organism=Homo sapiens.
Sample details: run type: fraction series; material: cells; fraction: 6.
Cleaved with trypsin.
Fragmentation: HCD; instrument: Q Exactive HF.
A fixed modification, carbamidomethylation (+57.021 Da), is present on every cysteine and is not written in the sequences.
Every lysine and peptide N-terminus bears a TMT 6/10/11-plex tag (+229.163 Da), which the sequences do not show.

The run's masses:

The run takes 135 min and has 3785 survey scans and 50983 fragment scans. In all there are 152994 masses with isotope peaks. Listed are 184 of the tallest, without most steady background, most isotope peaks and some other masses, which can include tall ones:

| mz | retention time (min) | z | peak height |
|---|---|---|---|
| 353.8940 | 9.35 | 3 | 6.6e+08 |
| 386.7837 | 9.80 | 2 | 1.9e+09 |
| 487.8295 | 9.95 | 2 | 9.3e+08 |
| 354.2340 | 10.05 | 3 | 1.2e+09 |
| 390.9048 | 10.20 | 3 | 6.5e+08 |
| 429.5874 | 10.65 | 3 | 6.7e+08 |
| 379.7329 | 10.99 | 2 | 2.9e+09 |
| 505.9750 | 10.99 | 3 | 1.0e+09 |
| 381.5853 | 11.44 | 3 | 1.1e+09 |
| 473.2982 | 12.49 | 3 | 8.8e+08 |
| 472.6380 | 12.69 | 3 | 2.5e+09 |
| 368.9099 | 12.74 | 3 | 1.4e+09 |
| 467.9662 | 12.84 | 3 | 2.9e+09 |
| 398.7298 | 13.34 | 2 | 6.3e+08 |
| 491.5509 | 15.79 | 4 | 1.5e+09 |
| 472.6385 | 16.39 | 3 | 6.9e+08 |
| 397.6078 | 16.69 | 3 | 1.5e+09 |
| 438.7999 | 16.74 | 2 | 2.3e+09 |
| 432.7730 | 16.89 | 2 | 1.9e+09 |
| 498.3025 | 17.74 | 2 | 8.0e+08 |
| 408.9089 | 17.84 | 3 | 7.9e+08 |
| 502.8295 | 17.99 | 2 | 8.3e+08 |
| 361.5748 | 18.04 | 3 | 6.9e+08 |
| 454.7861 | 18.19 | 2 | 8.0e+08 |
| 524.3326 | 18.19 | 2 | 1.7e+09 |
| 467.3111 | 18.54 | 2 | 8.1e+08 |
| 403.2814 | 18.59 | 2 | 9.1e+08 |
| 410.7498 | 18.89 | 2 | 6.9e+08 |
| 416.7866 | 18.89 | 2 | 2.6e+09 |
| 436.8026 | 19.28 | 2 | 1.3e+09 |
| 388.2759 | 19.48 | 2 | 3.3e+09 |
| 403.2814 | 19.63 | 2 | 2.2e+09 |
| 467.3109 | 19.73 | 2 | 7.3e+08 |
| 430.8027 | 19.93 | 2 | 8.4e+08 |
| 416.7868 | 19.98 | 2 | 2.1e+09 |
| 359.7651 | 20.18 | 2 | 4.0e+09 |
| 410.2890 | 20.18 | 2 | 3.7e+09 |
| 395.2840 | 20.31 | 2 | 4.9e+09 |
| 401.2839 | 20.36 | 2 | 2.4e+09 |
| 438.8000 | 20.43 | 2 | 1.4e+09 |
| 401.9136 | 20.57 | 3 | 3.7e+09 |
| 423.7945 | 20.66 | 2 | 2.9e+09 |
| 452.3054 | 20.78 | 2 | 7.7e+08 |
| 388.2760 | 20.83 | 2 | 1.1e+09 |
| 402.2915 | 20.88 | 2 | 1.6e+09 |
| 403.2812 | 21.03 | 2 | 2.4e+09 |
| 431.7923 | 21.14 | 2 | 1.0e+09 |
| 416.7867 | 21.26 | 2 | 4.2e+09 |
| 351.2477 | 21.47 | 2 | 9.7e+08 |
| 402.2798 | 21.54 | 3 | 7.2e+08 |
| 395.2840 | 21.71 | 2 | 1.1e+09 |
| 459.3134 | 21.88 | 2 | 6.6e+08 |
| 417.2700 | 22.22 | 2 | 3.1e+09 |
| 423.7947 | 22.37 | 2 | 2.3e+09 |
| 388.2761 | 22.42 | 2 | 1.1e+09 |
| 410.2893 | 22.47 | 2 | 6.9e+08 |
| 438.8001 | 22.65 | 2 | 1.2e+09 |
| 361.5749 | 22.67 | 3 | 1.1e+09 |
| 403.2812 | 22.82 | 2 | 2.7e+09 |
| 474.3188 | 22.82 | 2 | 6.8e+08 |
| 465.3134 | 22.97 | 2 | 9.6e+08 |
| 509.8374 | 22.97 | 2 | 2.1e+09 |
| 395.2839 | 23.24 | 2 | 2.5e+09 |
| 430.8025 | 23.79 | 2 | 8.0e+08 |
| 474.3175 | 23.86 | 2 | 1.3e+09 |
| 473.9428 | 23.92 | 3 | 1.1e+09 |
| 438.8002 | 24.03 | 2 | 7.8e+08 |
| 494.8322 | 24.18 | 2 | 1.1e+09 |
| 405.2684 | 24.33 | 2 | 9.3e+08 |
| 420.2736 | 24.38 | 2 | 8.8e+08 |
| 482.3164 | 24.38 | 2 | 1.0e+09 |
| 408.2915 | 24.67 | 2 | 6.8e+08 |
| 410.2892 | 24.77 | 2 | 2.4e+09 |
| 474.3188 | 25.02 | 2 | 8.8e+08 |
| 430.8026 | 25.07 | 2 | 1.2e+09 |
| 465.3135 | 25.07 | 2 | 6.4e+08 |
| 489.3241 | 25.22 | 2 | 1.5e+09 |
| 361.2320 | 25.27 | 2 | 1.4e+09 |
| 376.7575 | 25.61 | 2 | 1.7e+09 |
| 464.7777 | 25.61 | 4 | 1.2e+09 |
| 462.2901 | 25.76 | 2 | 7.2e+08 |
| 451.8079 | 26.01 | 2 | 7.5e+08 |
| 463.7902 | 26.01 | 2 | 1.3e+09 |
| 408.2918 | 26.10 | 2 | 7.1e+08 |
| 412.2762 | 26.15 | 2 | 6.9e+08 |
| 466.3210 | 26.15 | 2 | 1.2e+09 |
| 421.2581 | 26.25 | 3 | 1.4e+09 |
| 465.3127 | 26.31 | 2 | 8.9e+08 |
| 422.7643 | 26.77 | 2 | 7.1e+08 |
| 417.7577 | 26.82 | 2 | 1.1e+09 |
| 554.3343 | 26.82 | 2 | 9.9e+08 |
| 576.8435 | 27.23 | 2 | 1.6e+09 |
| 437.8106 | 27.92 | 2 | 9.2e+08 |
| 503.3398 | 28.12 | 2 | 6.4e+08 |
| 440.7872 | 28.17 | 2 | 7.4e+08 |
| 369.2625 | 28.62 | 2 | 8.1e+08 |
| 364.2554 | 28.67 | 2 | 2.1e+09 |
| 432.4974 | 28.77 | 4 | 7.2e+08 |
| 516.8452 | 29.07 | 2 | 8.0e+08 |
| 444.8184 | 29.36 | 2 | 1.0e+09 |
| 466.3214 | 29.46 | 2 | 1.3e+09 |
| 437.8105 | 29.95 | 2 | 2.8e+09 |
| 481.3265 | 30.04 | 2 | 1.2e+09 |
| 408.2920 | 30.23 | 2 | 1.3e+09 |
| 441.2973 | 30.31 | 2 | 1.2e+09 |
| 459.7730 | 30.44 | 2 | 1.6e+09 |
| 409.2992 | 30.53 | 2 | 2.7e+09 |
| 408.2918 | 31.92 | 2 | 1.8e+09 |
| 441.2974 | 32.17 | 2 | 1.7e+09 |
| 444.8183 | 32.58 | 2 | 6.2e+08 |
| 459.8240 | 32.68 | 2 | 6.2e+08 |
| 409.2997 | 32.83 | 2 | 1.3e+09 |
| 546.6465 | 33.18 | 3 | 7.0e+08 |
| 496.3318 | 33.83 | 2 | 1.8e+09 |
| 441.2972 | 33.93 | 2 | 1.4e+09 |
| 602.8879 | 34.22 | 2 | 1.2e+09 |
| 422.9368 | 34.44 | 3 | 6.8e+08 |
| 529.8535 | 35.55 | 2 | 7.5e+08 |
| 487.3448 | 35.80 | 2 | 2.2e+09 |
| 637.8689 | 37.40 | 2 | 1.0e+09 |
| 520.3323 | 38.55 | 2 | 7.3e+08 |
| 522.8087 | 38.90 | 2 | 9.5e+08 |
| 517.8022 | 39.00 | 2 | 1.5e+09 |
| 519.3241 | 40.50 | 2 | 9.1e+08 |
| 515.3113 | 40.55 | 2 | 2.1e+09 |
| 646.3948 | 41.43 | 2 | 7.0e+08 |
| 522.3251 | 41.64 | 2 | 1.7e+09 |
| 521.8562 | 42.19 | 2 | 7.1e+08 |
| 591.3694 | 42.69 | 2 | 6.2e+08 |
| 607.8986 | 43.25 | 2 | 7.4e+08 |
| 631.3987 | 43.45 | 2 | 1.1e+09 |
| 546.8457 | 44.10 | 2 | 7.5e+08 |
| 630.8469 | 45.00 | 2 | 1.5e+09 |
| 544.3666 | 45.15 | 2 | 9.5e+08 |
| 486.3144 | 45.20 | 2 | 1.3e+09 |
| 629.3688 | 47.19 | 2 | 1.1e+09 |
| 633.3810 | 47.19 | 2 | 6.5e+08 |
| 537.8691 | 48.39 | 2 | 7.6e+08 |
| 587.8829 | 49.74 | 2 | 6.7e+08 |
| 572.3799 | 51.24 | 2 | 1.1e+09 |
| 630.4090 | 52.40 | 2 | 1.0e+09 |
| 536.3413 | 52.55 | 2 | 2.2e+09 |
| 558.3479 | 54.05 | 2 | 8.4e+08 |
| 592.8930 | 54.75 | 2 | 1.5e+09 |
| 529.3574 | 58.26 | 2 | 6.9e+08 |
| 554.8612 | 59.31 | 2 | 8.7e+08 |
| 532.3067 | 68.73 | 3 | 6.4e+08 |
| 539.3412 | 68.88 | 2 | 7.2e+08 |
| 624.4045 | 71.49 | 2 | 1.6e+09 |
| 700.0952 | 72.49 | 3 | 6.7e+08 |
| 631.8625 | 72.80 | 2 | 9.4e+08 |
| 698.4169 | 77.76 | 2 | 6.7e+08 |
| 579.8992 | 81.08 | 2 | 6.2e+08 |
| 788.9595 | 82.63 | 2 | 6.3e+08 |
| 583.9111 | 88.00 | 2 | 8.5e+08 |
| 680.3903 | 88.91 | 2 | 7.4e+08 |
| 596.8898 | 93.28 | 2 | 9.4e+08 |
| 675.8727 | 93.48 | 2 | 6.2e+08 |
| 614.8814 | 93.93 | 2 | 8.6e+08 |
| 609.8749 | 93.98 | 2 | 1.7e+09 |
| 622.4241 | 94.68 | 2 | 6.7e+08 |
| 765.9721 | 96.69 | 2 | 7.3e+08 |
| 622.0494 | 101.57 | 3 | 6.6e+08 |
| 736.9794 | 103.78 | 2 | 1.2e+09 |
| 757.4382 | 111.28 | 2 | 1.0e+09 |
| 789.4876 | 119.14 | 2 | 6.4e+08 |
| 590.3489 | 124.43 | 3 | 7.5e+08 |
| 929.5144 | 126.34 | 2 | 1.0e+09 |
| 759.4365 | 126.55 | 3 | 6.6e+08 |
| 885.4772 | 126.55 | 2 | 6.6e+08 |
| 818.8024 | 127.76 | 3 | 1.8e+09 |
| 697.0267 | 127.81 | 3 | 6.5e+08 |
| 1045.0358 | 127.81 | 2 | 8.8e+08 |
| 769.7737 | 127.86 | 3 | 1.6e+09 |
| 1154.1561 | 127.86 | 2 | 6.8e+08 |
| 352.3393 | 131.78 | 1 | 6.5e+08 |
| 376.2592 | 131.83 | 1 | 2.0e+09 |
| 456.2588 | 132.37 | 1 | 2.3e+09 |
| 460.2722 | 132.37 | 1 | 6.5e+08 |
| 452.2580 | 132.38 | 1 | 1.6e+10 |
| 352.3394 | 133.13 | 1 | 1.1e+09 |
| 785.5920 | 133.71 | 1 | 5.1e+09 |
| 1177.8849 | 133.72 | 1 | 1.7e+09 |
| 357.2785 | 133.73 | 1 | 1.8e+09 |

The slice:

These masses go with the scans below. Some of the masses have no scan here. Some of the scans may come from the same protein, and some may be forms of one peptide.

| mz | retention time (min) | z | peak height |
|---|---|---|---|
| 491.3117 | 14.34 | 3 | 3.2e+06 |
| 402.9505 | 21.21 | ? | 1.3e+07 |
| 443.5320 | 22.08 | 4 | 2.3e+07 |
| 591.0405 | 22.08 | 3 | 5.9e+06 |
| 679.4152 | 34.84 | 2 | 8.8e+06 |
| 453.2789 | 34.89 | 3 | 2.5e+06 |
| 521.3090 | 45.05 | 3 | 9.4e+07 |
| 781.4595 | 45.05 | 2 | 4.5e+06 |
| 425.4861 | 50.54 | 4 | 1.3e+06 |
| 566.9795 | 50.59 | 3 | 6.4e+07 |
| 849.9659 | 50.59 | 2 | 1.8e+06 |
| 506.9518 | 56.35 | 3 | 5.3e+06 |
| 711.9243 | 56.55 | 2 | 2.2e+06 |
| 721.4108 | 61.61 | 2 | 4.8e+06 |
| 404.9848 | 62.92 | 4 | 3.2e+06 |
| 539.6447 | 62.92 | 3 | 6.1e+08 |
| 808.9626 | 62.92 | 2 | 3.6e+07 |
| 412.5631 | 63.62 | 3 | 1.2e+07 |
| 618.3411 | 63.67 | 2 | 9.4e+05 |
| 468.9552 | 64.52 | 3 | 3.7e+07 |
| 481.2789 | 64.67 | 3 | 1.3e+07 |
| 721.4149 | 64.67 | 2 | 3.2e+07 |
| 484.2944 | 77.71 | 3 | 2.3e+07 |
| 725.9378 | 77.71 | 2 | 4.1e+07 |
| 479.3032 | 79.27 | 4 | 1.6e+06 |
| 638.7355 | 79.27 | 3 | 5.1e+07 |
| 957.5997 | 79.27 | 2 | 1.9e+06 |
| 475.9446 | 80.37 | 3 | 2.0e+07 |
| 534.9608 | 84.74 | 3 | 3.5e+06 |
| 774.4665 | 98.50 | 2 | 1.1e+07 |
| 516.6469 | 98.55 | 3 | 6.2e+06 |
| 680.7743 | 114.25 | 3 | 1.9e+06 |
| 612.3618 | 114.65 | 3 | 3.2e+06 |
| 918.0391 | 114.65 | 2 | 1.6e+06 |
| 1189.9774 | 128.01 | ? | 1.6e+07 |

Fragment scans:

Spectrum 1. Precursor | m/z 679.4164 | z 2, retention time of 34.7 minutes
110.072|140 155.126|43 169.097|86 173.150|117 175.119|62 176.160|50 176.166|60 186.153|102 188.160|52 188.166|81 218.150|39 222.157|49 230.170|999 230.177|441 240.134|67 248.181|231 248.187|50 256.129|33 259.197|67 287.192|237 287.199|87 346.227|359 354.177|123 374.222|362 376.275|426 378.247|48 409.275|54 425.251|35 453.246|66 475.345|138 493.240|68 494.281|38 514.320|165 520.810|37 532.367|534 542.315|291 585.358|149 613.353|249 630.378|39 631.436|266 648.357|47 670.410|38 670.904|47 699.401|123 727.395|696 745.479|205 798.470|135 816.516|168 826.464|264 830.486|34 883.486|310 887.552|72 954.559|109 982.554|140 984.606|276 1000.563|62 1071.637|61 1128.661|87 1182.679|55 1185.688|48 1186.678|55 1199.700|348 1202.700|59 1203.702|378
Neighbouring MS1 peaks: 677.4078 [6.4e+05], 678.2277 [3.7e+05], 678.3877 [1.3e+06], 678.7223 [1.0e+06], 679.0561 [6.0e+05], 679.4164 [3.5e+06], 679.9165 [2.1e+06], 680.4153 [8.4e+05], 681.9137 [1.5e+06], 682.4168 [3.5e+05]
Proposed sequence: GSPAANVGVK
Estimated probability: 0.99
What each peak is:
230.170 → cleaved tag
727.395 → b6
532.367 → y3
376.275 → y1
374.222 → b2
346.227 → a2
883.486 → b8
542.315 → b4
984.606 → y8
631.436 → y4
826.464 → b7
613.353 → b5
287.192 → b1
745.479 → y5
816.516 → y6
514.320 → a4
585.358 → a5
982.554 → b9
475.345 → y2
798.470 → a7
699.401 → a6
354.177 → internal PAAN
954.559 → a9
169.097 → internal PA
887.552 → y7
259.197 → a1
240.134 → internal PAA
453.246 → internal PAANV
1071.637 → y9
670.904 → p-NH3^2
670.410 → p-H2O^2
256.129 → internal SPA

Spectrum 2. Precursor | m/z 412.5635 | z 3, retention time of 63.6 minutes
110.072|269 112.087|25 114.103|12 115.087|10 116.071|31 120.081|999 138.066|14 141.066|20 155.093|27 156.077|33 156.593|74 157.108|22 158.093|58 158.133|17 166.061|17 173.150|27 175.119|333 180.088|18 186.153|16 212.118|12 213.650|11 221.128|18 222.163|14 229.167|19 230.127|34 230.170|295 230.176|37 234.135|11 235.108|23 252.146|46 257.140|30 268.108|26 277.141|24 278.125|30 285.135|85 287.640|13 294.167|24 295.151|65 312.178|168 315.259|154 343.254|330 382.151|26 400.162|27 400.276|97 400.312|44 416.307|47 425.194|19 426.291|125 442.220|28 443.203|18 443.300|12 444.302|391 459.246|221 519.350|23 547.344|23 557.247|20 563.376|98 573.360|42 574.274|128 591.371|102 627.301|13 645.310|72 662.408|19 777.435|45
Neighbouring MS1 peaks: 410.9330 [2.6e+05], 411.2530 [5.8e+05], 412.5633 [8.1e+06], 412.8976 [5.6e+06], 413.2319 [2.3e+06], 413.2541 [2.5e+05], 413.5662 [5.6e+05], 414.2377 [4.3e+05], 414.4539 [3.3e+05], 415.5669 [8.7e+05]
Proposed sequence: ITFADFHR
Estimated probability: 0.99
What each peak is:
120.081 → Imm-F
444.302 → b2
175.119 → y1
343.254 → b1
230.170 → cleaved tag
110.072 → Imm-H
459.246 → y3
312.178 → y2
315.259 → a1
574.274 → y4
426.291 → b2-H2O
591.371 → b3
563.376 → a3
285.135 → internal FH
156.593 → y2^2
645.310 → y5
295.151 → y2-NH3
158.093 → y1-NH3
416.307 → a2
777.435 → b5
573.360 → b3-H2O
230.127 → y3^2
257.140 → internal FH-CO
442.220 → y3-NH3
400.162 → internal DFH
112.087 → Imm-R-NH3
294.167 → y2-H2O
157.108 → y1-H2O
557.247 → y4-NH3
662.408 → b4
287.640 → y4^2
627.301 → y5-H2O

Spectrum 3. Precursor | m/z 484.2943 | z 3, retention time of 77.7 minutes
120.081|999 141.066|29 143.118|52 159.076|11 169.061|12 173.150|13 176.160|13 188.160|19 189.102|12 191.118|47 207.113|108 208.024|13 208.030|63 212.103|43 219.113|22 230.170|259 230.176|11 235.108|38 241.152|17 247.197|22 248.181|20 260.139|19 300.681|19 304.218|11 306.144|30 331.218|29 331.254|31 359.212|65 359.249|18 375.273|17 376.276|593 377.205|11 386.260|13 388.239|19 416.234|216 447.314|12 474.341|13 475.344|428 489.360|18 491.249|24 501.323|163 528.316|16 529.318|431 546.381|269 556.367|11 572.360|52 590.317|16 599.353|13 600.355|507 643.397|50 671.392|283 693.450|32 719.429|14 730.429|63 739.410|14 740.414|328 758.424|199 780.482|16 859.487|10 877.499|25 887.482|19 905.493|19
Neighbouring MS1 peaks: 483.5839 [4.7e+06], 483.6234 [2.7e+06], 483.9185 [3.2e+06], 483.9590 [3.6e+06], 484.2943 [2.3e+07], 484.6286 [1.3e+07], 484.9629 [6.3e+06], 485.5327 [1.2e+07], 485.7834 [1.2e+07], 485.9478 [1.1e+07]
Proposed sequence: EGIAASFAVK
Estimated probability: 0.99
What each peak is:
120.081 → Imm-F
376.276 → y1
600.355 → b4
529.318 → b3
475.344 → y2
740.414 → b6-H2O
671.392 → b5
546.381 → y3
230.170 → cleaved tag
416.234 → b2
758.424 → b6
501.323 → a3
207.113 → internal SF-CO
359.212 → b1
730.429 → a6
572.360 → a4
643.397 → a5
191.118 → internal FA-CO
235.108 → internal SF
693.450 → y4
306.144 → internal ASF
331.218 → a1
141.066 → internal AS-H2O
877.499 → a7
219.113 → internal FA
887.482 → b7-H2O
905.493 → b7
388.239 → a2
359.249 → y1-NH3
780.482 → y5
159.076 → internal AS

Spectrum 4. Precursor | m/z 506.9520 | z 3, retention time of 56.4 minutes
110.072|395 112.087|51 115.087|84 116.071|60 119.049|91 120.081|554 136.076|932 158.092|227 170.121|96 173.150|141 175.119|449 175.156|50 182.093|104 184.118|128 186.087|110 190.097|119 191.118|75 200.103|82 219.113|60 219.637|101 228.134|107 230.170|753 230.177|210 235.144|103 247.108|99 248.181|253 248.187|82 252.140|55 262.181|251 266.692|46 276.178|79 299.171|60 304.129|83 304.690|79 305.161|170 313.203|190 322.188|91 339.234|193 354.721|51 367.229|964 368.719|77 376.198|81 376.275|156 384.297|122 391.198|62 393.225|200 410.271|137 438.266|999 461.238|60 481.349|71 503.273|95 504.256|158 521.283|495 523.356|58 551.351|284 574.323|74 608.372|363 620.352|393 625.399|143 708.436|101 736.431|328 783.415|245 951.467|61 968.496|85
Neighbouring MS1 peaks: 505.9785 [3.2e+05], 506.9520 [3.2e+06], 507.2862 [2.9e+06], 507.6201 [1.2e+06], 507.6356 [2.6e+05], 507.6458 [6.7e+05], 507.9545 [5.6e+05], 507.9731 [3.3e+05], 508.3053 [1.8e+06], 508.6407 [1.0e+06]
Proposed sequence: HALGQYVQAFR
Estimated probability: 0.99
What each peak is:
438.266 → b2
367.229 → b1
136.076 → Imm-Y
230.170 → cleaved tag
120.081 → Imm-F
521.283 → y4
175.119 → y1
110.072 → Imm-H
620.352 → y5
608.372 → b4
736.431 → b5
551.351 → b3
783.415 → y6
158.092 → y1-NH3
393.225 → y3
339.234 → a1
305.161 → y2-NH3
504.256 → y4-NH3
410.271 → a2
184.118 → b1^2
186.087 → internal GQ
228.134 → internal VQ
708.436 → a5
219.637 → b2^2
503.273 → y4-H2O
322.188 → y2
968.496 → y8
200.103 → internal QA
376.198 → y3-NH3
304.690 → b4^2
276.178 → b3^2
368.719 → b5^2
191.118 → internal AF-CO
391.198 → internal QYV
951.467 → y8-NH3
219.113 → internal AF
299.171 → internal LGQ
523.356 → a3
112.087 → Imm-R-NH3

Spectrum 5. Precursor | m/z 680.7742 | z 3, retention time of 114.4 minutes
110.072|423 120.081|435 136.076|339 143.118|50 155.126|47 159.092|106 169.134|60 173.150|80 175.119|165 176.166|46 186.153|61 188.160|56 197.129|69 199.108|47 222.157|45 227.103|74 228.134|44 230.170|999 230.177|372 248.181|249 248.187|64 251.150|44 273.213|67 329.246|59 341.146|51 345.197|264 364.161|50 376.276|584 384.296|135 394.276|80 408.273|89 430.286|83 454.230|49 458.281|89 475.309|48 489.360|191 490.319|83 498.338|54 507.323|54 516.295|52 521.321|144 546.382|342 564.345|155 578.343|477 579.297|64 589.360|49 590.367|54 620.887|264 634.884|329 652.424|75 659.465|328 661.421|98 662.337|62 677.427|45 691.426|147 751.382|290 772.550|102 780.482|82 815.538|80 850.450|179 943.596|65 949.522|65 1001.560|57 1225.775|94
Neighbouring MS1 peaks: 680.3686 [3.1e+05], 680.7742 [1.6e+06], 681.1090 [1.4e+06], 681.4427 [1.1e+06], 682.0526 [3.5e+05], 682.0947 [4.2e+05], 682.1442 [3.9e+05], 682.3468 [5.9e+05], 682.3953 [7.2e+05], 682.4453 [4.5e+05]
Proposed sequence: DIKPENLLLGLK
Estimated probability: 0.99
What each peak is:
230.170 → cleaved tag
376.276 → y1
578.343 → b6^2
546.382 → y3
634.884 → b7^2
659.465 → y4
345.197 → b1
489.360 → y2
691.426 → b8^2
521.321 → b5^2
772.550 → y5
1225.775 → y9
408.273 → b3^2
458.281 → b2
430.286 → a2
815.538 → b3
341.146 → internal PEN
454.230 → internal PENL

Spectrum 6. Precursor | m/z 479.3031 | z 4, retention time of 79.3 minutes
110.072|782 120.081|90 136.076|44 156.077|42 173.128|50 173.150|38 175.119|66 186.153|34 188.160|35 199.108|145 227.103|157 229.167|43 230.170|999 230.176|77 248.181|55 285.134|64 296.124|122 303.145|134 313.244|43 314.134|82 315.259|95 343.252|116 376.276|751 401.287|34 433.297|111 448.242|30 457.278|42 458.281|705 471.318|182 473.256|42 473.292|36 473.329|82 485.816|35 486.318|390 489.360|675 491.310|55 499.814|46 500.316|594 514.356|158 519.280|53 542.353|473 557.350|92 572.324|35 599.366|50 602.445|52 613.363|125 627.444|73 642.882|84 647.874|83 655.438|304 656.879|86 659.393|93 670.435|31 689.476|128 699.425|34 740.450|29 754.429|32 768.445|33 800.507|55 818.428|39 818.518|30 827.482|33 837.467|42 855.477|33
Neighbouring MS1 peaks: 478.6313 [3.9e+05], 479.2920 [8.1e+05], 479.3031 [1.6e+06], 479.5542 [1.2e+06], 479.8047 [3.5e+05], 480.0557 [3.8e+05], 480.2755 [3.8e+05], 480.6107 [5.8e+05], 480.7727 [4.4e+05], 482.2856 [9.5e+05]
Proposed sequence: IDPSKPESILK
Estimated probability: 0.99
What each peak is:
230.170 → cleaved tag
376.276 → y1
458.281 → b2
489.360 → y2
500.316 → b5^2
542.353 → internal PSK
227.103 → internal PE
199.108 → internal PE-CO
689.476 → y4
613.363 → b7^2
296.124 → internal PES-H2O
343.252 → b1
315.259 → a1
656.879 → b8^2
647.874 → b8-H2O^2
314.134 → internal PES
800.507 → y5-H2O
491.310 → b5-H2O^2
602.445 → y3
768.445 → internal PSKPE
855.477 → internal PSKPES
818.518 → y5

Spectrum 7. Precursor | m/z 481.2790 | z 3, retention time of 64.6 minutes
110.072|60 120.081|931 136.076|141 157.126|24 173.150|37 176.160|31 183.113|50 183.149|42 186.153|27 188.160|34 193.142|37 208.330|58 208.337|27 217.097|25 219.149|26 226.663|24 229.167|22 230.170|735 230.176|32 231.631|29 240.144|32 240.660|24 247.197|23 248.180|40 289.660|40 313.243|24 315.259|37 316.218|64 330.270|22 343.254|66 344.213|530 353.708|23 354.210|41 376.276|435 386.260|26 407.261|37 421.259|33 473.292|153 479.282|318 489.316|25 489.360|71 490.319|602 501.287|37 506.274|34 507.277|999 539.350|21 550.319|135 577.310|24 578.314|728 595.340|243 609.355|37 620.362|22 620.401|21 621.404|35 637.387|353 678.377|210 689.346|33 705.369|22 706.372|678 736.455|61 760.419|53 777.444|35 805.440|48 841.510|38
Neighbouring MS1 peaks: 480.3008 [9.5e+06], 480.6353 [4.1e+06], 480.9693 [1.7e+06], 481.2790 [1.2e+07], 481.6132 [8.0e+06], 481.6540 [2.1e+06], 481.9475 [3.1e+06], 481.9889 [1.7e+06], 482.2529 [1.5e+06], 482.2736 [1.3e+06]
Proposed sequence: NYAQVFNK
Estimated probability: 0.99
What each peak is:
507.277 → b2
120.081 → Imm-F
230.170 → cleaved tag
578.314 → b3
706.372 → b4
490.319 → y2
344.213 → b1
376.276 → y1
637.387 → y3
479.282 → a2
678.377 → a4
473.292 → y2-NH3
136.076 → Imm-Y
550.319 → a3
316.218 → a1
736.455 → y4
805.440 → b5
777.444 → a5
689.346 → b4-NH3
620.362 → y3-NH3

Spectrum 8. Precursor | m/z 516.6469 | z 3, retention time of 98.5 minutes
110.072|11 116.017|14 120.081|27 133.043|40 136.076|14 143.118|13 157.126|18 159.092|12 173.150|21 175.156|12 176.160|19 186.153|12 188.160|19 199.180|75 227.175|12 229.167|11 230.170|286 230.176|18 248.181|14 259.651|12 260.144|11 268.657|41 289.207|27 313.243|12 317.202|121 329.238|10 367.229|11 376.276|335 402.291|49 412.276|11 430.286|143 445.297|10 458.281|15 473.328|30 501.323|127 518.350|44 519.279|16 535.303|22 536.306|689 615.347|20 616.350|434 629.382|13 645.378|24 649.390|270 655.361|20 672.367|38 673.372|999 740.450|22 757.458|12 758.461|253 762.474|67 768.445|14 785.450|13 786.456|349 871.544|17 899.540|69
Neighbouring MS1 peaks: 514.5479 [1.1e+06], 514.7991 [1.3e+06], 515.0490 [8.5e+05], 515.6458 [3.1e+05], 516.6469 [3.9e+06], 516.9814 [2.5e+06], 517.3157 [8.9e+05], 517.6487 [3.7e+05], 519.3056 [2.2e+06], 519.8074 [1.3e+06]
Proposed sequence: SLADGILLCK
Estimated probability: 0.99
What each peak is:
673.372 → b5
536.306 → y2
616.350 → b4
786.456 → b6
376.276 → y1
230.170 → cleaved tag
649.390 → y3
758.461 → a6
430.286 → b2
501.323 → b3
317.202 → b1
199.180 → internal IL-CO
899.540 → b7
762.474 → y4
402.291 → a2
268.657 → y2^2
133.043 → Imm-C(cam)
473.328 → a3
289.207 → a1
645.378 → a5
655.361 → b5-H2O
871.544 → a7
519.279 → y2-NH3
458.281 → y6-NH3^2
768.445 → b6-H2O
227.175 → internal IL
412.276 → b2-H2O
260.144 → y2-NH3^2

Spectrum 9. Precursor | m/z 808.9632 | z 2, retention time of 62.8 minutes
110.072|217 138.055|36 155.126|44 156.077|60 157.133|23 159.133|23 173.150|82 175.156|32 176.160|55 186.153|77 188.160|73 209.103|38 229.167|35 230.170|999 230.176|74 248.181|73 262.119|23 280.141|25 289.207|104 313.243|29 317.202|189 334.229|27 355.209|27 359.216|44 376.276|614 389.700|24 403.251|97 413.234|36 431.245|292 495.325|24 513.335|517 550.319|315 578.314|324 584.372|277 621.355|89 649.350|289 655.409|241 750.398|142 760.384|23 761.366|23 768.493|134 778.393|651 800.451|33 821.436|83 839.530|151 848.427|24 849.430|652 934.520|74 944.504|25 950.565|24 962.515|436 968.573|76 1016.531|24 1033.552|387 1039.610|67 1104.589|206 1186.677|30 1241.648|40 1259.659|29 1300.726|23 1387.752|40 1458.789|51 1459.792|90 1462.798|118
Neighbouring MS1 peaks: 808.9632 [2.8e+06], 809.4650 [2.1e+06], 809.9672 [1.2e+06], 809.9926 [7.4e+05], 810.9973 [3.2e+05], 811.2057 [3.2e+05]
Proposed sequence: SNFAEALAAHK
Estimated probability: 0.99
What each peak is:
230.170 → cleaved tag
849.430 → b6
778.393 → b5
376.276 → y1
513.335 → y2
962.515 → b7
1033.552 → b8
578.314 → b3
550.319 → a3
431.245 → b2
649.350 → b4
584.372 → y3
655.409 → y4
110.072 → Imm-H
1104.589 → b9
317.202 → b1
839.530 → y6
750.398 → a5
768.493 → y5
289.207 → a1
403.251 → a2
621.355 → a4
821.436 → a6
968.573 → y7
934.520 → a7
1039.610 → y8
1241.648 → b10
209.103 → internal AH
413.234 → b2-H2O
800.451 → p-NH3^2
1186.677 → y9
280.141 → internal AAH
944.504 → b7-H2O
495.325 → y2-H2O
950.565 → y7-H2O
1016.531 → b8-NH3
262.119 → internal NF
760.384 → b5-H2O
761.366 → b5-NH3
1300.726 → y10

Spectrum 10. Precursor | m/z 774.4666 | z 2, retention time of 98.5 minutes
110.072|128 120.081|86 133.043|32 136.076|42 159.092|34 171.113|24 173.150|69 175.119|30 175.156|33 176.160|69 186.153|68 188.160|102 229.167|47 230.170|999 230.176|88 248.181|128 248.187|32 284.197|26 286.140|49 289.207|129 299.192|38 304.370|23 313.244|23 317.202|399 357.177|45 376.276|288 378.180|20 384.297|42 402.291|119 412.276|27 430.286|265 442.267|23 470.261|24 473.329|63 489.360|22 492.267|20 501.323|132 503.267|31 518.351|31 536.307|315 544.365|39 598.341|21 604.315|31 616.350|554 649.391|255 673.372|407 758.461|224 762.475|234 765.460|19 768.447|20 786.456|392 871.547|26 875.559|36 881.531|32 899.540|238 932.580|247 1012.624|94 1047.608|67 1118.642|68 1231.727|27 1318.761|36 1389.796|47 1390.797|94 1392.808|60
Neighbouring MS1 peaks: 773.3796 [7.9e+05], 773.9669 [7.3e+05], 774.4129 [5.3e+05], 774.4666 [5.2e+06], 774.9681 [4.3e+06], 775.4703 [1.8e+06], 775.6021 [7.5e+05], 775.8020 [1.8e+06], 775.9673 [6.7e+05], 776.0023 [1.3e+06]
The same neutral mass as scan 8, in a different charge state and at about the same time. The peaks in common include that scan's b4, b5, b6, b7, y1, y2, y3 and y4.
Proposed sequence: SLADGILLCK
Estimated probability: 0.99
What each peak is:
230.170 → cleaved tag
616.350 → b4
673.372 → b5
317.202 → b1
786.456 → b6
536.307 → y2
376.276 → y1
430.286 → b2
649.391 → y3
932.580 → y6
899.540 → b7
762.475 → y4
758.461 → a6
501.323 → b3
289.207 → a1
402.291 → a2
1012.624 → b8
1118.642 → y8
1047.608 → y7
473.329 → a3
286.140 → internal DGI
357.177 → internal LADG
875.559 → y5
133.043 → Imm-C(cam)
881.531 → b7-H2O
412.276 → b2-H2O
1231.727 → y9
871.547 → a7
284.197 → internal GIL
171.113 → internal GI
598.341 → b4-H2O
768.447 → b6-H2O
765.460 → p-H2O^2

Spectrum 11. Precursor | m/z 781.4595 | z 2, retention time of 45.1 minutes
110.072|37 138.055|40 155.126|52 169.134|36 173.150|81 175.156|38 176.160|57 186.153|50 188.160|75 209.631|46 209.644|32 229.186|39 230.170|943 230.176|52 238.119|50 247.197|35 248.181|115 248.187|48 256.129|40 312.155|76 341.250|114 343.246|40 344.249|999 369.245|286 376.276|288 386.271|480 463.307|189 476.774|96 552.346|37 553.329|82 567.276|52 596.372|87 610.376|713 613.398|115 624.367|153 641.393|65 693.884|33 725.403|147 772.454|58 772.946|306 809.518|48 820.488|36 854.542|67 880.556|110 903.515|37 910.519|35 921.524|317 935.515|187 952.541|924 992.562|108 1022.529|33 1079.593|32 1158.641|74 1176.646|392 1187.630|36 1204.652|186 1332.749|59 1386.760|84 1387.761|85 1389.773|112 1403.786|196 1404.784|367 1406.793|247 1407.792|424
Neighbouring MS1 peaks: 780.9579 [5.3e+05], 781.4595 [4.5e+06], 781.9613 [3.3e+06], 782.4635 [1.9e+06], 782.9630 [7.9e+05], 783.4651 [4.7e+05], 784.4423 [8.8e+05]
Proposed sequence: RPSAPVDFSK
Estimated probability: 0.99
What each peak is:
230.170 → cleaved tag
952.541 → b7
610.376 → y3
386.271 → b1
1176.646 → y9
921.524 → y6
772.946 → p-NH3^2
376.276 → y1
463.307 → y2
935.515 → b7-NH3
624.367 → b4-NH3
725.403 → y4
613.398 → a4
992.562 → y7
476.774 → b7^2
553.329 → b3-NH3
312.155 → internal PVD
1158.641 → y9-H2O
641.393 → b4
772.454 → p-H2O^2
567.276 → internal PSAPVD
238.119 → internal PSA-H2O
256.129 → internal PSA
903.515 → y6-H2O
552.346 → b3-H2O
820.488 → b6-NH3
1079.593 → y8

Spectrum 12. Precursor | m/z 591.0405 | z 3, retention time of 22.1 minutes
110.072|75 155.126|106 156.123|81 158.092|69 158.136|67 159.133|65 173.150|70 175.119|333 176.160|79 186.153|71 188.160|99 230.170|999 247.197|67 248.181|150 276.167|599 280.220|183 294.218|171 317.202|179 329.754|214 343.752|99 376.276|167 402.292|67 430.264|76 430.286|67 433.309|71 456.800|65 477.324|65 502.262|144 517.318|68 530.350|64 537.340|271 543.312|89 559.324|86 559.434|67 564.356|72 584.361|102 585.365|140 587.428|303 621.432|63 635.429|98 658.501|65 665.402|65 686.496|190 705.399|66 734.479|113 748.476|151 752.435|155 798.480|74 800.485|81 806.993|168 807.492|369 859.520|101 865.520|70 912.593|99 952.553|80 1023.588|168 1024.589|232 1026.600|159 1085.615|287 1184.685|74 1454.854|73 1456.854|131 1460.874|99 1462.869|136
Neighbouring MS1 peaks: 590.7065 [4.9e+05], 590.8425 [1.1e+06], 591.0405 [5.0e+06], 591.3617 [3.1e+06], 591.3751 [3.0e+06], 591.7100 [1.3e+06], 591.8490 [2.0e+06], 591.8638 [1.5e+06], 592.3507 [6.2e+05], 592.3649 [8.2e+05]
Proposed sequence: KVPEKPETR
Estimated probability: 0.99
What each peak is:
230.170 → cleaved tag
276.167 → y2
175.119 → y1
587.428 → b1
1085.615 → y7
686.496 → b2
294.218 → b1^2
748.476 → b7^2
502.262 → y4
585.365 → p-NH3^3
584.361 → internal PEK
859.520 → y5
343.752 → b2^2
912.593 → b4
635.429 → b5^2
543.312 → y7^2
430.264 → y5^2
1184.685 → y8
158.092 → y1-NH3
559.434 → a1
456.800 → b4^2
658.501 → a2

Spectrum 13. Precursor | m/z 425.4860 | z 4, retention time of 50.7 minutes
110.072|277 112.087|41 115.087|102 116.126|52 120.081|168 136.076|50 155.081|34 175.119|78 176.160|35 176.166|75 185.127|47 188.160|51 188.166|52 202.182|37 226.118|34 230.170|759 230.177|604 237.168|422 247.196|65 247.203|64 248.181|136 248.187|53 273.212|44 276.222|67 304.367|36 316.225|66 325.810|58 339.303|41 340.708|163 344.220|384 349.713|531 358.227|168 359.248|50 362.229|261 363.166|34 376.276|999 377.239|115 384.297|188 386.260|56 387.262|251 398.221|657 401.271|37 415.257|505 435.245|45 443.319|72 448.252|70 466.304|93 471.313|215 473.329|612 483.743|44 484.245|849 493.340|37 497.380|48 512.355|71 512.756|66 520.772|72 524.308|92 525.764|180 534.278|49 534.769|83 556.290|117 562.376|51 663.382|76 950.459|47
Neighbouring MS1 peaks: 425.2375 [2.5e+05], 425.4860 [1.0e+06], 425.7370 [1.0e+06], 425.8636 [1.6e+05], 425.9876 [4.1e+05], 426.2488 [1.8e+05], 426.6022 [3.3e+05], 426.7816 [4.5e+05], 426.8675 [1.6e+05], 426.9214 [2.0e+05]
Proposed sequence: FFRN(deam)GDTASPK
Estimated probability: 0.99
What each peak is:
376.276 → y1
484.245 → b6^2
230.170 → cleaved tag
398.221 → b4^2
473.329 → y2
237.168 → y2^2
525.764 → b7-H2O^2
120.081 → Imm-F
340.708 → b3^2
377.239 → b1
524.308 → b2
534.769 → b7^2
663.382 → b3-NH3
359.248 → y1-NH3
950.459 → b6-NH3
112.087 → Imm-R-NH3

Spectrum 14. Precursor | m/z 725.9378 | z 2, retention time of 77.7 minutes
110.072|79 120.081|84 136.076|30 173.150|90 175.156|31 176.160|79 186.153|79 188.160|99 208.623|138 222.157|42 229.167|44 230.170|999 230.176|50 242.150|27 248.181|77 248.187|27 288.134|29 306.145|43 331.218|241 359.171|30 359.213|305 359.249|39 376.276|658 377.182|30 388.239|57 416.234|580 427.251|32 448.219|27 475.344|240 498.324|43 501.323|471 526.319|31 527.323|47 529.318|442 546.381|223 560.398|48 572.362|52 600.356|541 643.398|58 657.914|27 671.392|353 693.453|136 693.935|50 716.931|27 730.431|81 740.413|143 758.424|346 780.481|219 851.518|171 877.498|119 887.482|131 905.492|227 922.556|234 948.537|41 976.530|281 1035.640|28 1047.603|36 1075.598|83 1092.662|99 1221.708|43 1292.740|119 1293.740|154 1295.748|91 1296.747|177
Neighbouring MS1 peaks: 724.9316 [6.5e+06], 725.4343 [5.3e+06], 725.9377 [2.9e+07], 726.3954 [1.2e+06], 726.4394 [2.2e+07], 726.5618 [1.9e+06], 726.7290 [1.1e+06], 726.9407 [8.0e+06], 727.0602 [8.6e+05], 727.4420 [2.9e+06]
The same neutral mass as scan 3, at another charge and at about the same time. The peaks in common include that scan's b5, b6, b7, y1, y2, y3, y4 and y5.
Proposed sequence: EGIAASFAVK
Estimated probability: 0.99
What each peak is:
230.170 → cleaved tag
376.276 → y1
416.234 → b2
600.356 → b4
501.323 → a3
529.318 → b3
671.392 → b5
758.424 → b6
359.213 → b1
976.530 → b8
331.218 → a1
475.344 → y2
922.556 → y7
905.492 → b7
546.381 → y3
780.481 → y5
851.518 → y6
740.413 → b6-H2O
693.453 → y4
887.482 → b7-H2O
877.498 → a7
1092.662 → y9
120.081 → Imm-F
1075.598 → b9
730.431 → a6
643.398 → a5
388.239 → a2
572.362 → a4
306.145 → internal ASF
948.537 → a8
359.249 → y1-NH3
1047.603 → a9
377.182 → internal AASF
288.134 → internal ASF-H2O
1035.640 → y8
716.931 → p-H2O^2
242.150 → internal GIA

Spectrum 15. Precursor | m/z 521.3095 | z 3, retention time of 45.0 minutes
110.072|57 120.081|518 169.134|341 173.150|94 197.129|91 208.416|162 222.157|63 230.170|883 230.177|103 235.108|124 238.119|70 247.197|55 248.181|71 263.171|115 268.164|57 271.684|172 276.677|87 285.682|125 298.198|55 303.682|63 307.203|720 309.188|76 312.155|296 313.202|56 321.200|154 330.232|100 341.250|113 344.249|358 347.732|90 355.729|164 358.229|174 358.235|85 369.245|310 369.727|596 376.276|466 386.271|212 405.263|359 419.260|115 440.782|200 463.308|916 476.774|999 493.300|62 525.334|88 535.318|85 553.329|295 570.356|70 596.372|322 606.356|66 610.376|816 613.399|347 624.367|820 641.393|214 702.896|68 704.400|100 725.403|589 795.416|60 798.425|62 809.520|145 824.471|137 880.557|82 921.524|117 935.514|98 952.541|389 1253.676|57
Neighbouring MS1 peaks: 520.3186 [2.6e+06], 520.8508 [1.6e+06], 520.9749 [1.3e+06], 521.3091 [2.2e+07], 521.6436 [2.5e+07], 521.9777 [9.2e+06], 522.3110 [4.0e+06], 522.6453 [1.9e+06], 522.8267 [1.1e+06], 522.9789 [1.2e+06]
The same neutral mass as scan 11, at another charge and at about the same time. Shared peaks include that scan's b4, b7, b7^2, y1, y2, y3, y4 and y6.
Proposed sequence: RPSAPVDFSK
Estimated probability: 0.99
What each peak is:
476.774 → b7^2
463.308 → y2
230.170 → cleaved tag
624.367 → b4-NH3
610.376 → y3
369.727 → b5^2
725.403 → y4
120.081 → Imm-F
376.276 → y1
952.541 → b7
613.399 → a4
169.134 → internal PV-CO
312.155 → internal PVD
553.329 → b3-NH3
641.393 → b4
386.271 → b1
321.200 → b4^2
824.471 → y5
285.682 → b3^2
235.108 → internal FS
921.524 → y6
419.260 → b6^2
935.514 → b7-NH3
197.129 → internal PV
276.677 → b3-H2O^2
570.356 → b3
268.164 → internal APV

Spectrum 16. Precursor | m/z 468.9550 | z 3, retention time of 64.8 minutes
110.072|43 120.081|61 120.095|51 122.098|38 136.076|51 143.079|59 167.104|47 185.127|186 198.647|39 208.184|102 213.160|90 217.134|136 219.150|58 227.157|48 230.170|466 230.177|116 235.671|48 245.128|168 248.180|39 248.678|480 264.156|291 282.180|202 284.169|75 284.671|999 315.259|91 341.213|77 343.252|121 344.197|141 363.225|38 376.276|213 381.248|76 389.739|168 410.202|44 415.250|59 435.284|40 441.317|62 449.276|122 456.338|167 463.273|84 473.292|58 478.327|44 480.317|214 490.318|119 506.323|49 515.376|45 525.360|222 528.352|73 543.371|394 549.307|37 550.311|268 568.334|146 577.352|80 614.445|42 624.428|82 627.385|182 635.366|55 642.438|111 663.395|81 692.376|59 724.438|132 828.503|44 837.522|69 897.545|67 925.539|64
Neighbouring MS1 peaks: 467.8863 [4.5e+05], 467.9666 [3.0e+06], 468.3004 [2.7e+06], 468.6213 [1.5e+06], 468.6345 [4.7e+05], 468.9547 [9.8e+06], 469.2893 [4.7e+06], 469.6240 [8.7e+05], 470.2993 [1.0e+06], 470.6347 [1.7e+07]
Proposed sequence: ILSVADSNK
Estimated probability: 0.99
What each peak is:
230.170 → cleaved tag
543.371 → b3
525.360 → b3-H2O
376.276 → y1
456.338 → b2
343.252 → b1
490.318 → y2
642.438 → b4
315.259 → a1
463.273 → p-NH3^3
624.428 → b4-H2O
577.352 → y3
692.376 → y4
473.292 → y2-NH3
515.376 → a3
828.503 → b6
614.445 → a4

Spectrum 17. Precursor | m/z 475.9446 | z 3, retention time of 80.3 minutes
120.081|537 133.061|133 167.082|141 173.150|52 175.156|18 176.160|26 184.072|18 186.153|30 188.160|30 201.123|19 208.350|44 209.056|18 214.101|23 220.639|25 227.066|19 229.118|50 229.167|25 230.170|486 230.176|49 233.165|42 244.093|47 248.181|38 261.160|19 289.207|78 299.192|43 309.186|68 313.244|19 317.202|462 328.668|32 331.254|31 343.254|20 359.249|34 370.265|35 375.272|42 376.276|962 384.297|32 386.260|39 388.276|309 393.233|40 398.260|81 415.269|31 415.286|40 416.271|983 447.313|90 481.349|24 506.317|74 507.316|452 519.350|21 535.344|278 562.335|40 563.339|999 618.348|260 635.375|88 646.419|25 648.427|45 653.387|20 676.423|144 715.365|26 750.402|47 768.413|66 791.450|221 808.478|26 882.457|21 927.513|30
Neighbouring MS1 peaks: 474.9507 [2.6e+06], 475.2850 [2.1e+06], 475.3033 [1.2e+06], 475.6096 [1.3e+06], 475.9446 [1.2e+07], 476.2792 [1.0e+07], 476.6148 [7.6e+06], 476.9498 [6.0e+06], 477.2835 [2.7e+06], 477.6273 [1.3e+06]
Proposed sequence: SVFLDQMK
Estimated probability: 0.99
What each peak is:
563.339 → b3
416.271 → b2
376.276 → y1
120.081 → Imm-F
230.170 → cleaved tag
317.202 → b1
507.316 → y2
388.276 → a2
535.344 → a3
618.348 → y3-NH3
791.450 → b5
676.423 → b4
635.375 → y3
398.260 → b2-H2O
289.207 → a1
229.118 → internal LD
750.402 → y4
244.093 → internal DQ
648.427 → a4
233.165 → internal FL-CO
359.249 → y1-NH3
261.160 → internal FL
201.123 → internal LD-CO

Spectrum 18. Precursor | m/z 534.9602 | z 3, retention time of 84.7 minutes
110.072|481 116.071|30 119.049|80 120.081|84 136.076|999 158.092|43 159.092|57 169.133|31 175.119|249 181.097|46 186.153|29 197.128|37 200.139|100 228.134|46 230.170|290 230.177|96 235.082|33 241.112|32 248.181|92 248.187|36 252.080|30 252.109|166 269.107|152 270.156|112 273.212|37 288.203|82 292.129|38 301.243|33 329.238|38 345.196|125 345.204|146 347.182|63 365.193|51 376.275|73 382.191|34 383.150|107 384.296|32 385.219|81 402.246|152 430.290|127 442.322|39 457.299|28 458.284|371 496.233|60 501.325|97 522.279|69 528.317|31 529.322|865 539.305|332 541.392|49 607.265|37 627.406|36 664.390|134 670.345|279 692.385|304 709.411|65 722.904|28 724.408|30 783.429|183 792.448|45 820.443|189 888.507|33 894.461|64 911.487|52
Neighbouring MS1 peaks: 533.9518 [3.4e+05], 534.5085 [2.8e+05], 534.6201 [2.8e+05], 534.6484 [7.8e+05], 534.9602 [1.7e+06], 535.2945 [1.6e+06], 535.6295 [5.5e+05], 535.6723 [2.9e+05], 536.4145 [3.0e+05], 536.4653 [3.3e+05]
Proposed sequence: DIAYQLMHNIR
Estimated probability: 0.99
What each peak is:
136.076 → Imm-Y
529.322 → b3
110.072 → Imm-H
458.284 → b2
539.305 → y4
692.385 → b4
230.170 → cleaved tag
670.345 → y5
175.119 → y1
820.443 → b5
783.429 → y6
252.109 → internal HN
402.246 → y3
269.107 → internal MH
664.390 → a4
430.290 → a2
345.196 → b1
270.156 → y4^2
383.150 → internal MHN
200.139 → internal NI-CO
501.325 → a3
288.203 → y2
385.219 → y3-NH3
522.279 → y4-NH3
894.461 → y7-NH3
496.233 → internal LMHN
911.487 → y7
365.193 → internal HNI
228.134 → internal NI
792.448 → a5
158.092 → y1-NH3
292.129 → internal YQ
382.191 → internal LMH
241.112 → internal MH-CO

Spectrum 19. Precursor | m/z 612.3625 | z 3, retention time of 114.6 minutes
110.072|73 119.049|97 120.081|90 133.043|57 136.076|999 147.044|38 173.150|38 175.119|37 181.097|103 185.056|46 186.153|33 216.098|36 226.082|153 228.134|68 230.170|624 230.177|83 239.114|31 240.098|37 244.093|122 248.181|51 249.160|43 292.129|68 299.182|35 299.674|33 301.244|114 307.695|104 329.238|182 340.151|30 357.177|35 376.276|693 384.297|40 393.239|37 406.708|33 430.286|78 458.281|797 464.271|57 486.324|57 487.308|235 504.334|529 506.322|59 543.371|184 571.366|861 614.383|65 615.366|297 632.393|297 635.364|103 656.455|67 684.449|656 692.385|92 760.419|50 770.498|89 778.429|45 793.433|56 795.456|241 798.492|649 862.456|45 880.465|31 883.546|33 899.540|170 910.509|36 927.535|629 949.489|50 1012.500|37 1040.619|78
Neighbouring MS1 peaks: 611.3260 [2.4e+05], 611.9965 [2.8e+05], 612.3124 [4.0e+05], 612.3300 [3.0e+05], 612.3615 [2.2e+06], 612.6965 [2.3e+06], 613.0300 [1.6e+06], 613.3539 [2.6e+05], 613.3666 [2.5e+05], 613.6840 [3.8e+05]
Proposed sequence: VEILNELYQQK
Estimated probability: 0.99
What each peak is:
136.076 → Imm-Y
571.366 → b3
458.281 → b2
376.276 → y1
684.449 → b4
798.492 → b5
927.535 → b6
230.170 → cleaved tag
504.334 → y2
632.393 → y3
615.366 → y3-NH3
795.456 → y4
487.308 → y2-NH3
543.371 → a3
329.238 → b1
899.540 → a6
226.082 → internal NE-H2O
244.093 → internal NE
301.244 → a1
770.498 → a5
430.286 → a2
1040.619 → b7
292.129 → internal YQ
228.134 → internal LN
656.455 → a4
614.383 → y3-H2O
486.324 → y2-H2O
778.429 → y4-NH3
216.098 → internal NE-CO
910.509 → b6-NH3
357.177 → internal LNE

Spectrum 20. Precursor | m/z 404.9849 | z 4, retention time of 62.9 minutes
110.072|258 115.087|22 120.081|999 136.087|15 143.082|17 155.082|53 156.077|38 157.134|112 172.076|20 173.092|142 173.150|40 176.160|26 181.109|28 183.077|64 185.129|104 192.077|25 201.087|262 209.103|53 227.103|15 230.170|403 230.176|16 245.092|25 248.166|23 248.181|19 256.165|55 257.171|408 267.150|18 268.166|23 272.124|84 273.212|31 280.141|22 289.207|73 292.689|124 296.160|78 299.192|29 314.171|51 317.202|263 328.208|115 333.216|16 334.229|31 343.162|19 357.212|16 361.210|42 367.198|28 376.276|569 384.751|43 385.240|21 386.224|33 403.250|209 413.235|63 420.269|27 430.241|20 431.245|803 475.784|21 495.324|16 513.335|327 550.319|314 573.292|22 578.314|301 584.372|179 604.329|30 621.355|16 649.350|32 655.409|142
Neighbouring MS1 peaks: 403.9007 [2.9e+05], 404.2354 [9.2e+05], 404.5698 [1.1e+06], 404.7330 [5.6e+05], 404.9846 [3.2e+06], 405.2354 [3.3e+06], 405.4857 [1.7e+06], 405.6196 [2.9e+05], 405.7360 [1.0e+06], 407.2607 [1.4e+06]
Same neutral mass as scan 9, at another charge and at about the same time. Shared peaks include scan 9's b1, b2, b3, b4, y1, y2, y3 and y4.
Proposed sequence: SNFAEALAAHK
Estimated probability: 0.99
What each peak is:
120.081 → Imm-F
431.245 → b2
376.276 → y1
257.171 → y2^2
230.170 → cleaved tag
513.335 → y2
550.319 → a3
578.314 → b3
317.202 → b1
201.087 → internal AE
110.072 → Imm-H
403.250 → a2
584.372 → y3
173.092 → internal AE-CO
655.409 → y4
292.689 → y3^2
328.208 → y4^2
157.134 → internal AL-CO
185.129 → internal AL
272.124 → internal AEA
296.160 → internal EAL-H2O
289.207 → a1
183.077 → internal AE-H2O
413.235 → b2-H2O
256.165 → internal ALA
209.103 → internal AH
314.171 → internal EAL
384.751 → y5^2
649.350 → b4
181.109 → internal AH-CO
420.269 → y6^2
280.141 → internal AAH
115.087 → internal AA-CO
475.784 → y7-H2O^2
143.082 → internal AA
495.324 → y2-H2O
621.355 → a4

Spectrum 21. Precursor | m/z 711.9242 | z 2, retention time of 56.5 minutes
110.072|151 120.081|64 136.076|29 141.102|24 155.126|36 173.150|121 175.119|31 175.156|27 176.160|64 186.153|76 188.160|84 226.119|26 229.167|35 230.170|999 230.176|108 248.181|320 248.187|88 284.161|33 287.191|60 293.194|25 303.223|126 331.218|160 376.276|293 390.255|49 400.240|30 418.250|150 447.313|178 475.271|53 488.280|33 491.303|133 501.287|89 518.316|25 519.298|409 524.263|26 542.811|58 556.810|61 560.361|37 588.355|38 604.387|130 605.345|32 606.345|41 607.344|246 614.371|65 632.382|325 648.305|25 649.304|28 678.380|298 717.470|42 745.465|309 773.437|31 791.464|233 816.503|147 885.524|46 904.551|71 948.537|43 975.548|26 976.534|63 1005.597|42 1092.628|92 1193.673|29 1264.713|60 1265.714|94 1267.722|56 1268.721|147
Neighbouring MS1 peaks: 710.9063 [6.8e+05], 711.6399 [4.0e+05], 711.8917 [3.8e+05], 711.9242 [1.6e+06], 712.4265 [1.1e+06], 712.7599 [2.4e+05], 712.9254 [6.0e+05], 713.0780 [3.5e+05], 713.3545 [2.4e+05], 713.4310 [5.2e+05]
Proposed sequence: TSTILACAK
Estimated probability: 0.99
What each peak is:
230.170 → cleaved tag
519.298 → b3
632.382 → b4
745.465 → b5
678.380 → y4
376.276 → y1
607.344 → y3
791.464 → y5
447.313 → y2
331.218 → b1
418.250 → b2
816.503 → b6
491.303 → a3
604.387 → a4
303.223 → a1
1092.628 → y8
501.287 → b3-H2O
904.551 → y6
614.371 → b4-H2O
976.534 → b7
390.255 → a2
948.537 → a7
1005.597 → y7
717.470 → a5
400.240 → b2-H2O

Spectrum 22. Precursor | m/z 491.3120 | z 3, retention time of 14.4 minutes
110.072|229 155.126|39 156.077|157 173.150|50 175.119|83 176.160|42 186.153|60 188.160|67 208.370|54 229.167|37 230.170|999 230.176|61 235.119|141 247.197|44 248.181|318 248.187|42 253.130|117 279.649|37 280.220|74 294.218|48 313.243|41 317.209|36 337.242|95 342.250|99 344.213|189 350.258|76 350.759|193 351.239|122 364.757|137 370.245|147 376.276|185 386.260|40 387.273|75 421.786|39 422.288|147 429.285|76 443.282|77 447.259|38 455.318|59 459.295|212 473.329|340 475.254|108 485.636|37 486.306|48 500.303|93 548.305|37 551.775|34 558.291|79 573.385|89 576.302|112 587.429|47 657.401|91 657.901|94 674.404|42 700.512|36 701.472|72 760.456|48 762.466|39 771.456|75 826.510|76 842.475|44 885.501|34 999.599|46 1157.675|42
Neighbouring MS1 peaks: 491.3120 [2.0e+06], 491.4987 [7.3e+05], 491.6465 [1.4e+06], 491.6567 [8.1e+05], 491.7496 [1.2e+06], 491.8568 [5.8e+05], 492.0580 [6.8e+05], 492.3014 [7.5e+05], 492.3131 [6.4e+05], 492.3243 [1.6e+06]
Proposed sequence: KNPSNPK
Estimated probability: 0.99
What each peak is:
230.170 → cleaved tag
473.329 → y2
376.276 → y1
351.239 → b2^2
500.303 → b5^2
443.282 → b4^2
771.456 → y5
701.472 → b2
455.318 → y2-H2O
294.218 → b1^2
587.429 → b1
999.599 → b5
674.404 → y4
485.636 → p-NH3^3
885.501 → y6

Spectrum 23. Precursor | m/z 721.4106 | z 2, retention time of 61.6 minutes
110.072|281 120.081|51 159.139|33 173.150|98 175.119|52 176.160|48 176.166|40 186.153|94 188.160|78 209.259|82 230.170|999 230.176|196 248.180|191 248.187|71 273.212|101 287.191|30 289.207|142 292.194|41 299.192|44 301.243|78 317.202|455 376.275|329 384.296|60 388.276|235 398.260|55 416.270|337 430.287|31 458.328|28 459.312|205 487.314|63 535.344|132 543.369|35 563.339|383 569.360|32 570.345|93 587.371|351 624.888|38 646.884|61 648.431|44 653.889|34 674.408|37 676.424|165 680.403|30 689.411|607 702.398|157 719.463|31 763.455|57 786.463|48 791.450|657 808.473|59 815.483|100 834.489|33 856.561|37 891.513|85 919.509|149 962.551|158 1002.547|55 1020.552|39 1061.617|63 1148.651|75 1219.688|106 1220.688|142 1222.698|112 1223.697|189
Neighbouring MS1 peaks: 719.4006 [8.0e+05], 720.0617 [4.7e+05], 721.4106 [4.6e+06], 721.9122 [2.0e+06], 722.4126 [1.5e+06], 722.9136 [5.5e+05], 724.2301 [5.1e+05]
Compared with scan 17, the neutral mass is about 15.99 Da heavier. Shared peaks include that scan's b1, b2, b3, b4, b5 and y1.
Proposed sequence: SVFLDQM(ox)K
Estimated probability: 0.99
What each peak is:
230.170 → cleaved tag
791.450 → b5
689.411 → p-CH4SO^2
317.202 → b1
563.339 → b3
587.371 → y3-CH4SO
416.270 → b2
376.275 → y1
388.276 → a2
459.312 → y2-CH4SO
676.424 → b4
962.551 → y6-CH4SO
702.398 → y4-CH4SO
919.509 → b6
289.207 → a1
535.344 → a3
815.483 → y5-CH4SO
891.513 → a6
1061.617 → y7-CH4SO
763.455 → a5
1002.547 → b7-CH4SO
398.260 → b2-H2O
120.081 → Imm-F
648.431 → a4

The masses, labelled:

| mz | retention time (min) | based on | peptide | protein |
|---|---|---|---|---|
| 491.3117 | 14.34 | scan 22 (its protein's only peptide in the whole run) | KNPSNPK | QRICH1 (rests on one peptide) |
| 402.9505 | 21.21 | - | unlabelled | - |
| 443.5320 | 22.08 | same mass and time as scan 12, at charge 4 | KVPEKPETR | SART3 |
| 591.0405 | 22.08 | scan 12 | KVPEKPETR | SART3 |
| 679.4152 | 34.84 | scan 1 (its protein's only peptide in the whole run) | GSPAANVGVK | TTR of Bos taurus, a contaminant (rests on one peptide) |
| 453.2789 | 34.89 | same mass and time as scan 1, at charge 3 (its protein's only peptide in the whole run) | GSPAANVGVK | TTR of Bos taurus, a contaminant (rests on one peptide) |
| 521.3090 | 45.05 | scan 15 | RPSAPVDFSK | MESD |
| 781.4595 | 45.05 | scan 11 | RPSAPVDFSK | MESD |
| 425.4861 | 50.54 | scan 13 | FFRN(deam)GDTASPK | P4HB |
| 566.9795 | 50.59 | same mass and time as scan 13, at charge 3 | FFRN(deam)GDTASPK | P4HB |
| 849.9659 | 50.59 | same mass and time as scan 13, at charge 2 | FFRN(deam)GDTASPK | P4HB |
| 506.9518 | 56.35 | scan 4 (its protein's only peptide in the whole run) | HALGQYVQAFR | GTF3C3 (rests on one peptide) |
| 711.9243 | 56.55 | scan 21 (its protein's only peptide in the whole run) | TSTILACAK | RFC5 (rests on one peptide) |
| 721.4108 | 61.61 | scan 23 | SVFLDQM(ox)K | BZW2 |
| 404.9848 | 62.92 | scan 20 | SNFAEALAAHK | P4HB |
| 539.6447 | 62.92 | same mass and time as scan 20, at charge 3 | SNFAEALAAHK | P4HB |
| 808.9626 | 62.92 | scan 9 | SNFAEALAAHK | P4HB |
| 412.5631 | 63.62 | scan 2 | ITFADFHR | LPCAT1 |
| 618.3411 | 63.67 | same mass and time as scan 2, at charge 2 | ITFADFHR | LPCAT1 |
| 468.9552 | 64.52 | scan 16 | ILSVADSNK | PLS1 |
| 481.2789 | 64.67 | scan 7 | NYAQVFNK | BZW2 |
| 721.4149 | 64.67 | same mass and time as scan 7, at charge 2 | NYAQVFNK | BZW2 |
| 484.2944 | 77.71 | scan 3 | EGIAASFAVK | BZW2 |
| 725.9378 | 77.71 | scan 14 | EGIAASFAVK | BZW2 |
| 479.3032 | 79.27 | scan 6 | IDPSKPESILK | MESD |
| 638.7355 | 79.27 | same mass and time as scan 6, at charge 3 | IDPSKPESILK | MESD |
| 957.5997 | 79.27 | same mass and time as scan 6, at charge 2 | IDPSKPESILK | MESD |
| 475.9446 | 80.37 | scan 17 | SVFLDQMK | BZW2 |
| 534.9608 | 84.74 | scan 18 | DIAYQLMHNIR | ALPL |
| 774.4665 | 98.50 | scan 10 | SLADGILLCK | PLS1 |
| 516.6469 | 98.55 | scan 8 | SLADGILLCK | PLS1 |
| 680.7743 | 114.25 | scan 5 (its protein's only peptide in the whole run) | DIKPENLLLGLK | AURKB (rests on one peptide) |
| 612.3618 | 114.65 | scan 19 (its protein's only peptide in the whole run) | VEILNELYQQK | MIA3 (rests on one peptide) |
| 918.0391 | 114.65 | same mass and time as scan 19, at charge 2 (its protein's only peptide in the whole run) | VEILNELYQQK | MIA3 (rests on one peptide) |
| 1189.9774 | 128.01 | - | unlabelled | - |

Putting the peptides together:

- Scans 3, 7, 14, 17 and 23: 3 peptides of eIF5-mimic protein 1 (BZW2, Q9Y6E2). These scans cover residues 110-117, 180-189 and 392-399 of its 419 residues.
- Scans 6, 11 and 15: 2 peptides of LRP chaperone MESD (MESD, Q14696). These scans cover residues 86-106 of its 234 residues.
- Scans 8, 10 and 16: 2 peptides of Plastin-1 (PLS1, Q14651). These scans cover residues 59-67 and 158-167 of its 629 residues.
- Scans 9, 13 and 20: 2 peptides of Protein disulfide-isomerase (P4HB, P07237). These scans cover residues 32-42 and 104-114 of its 508 residues.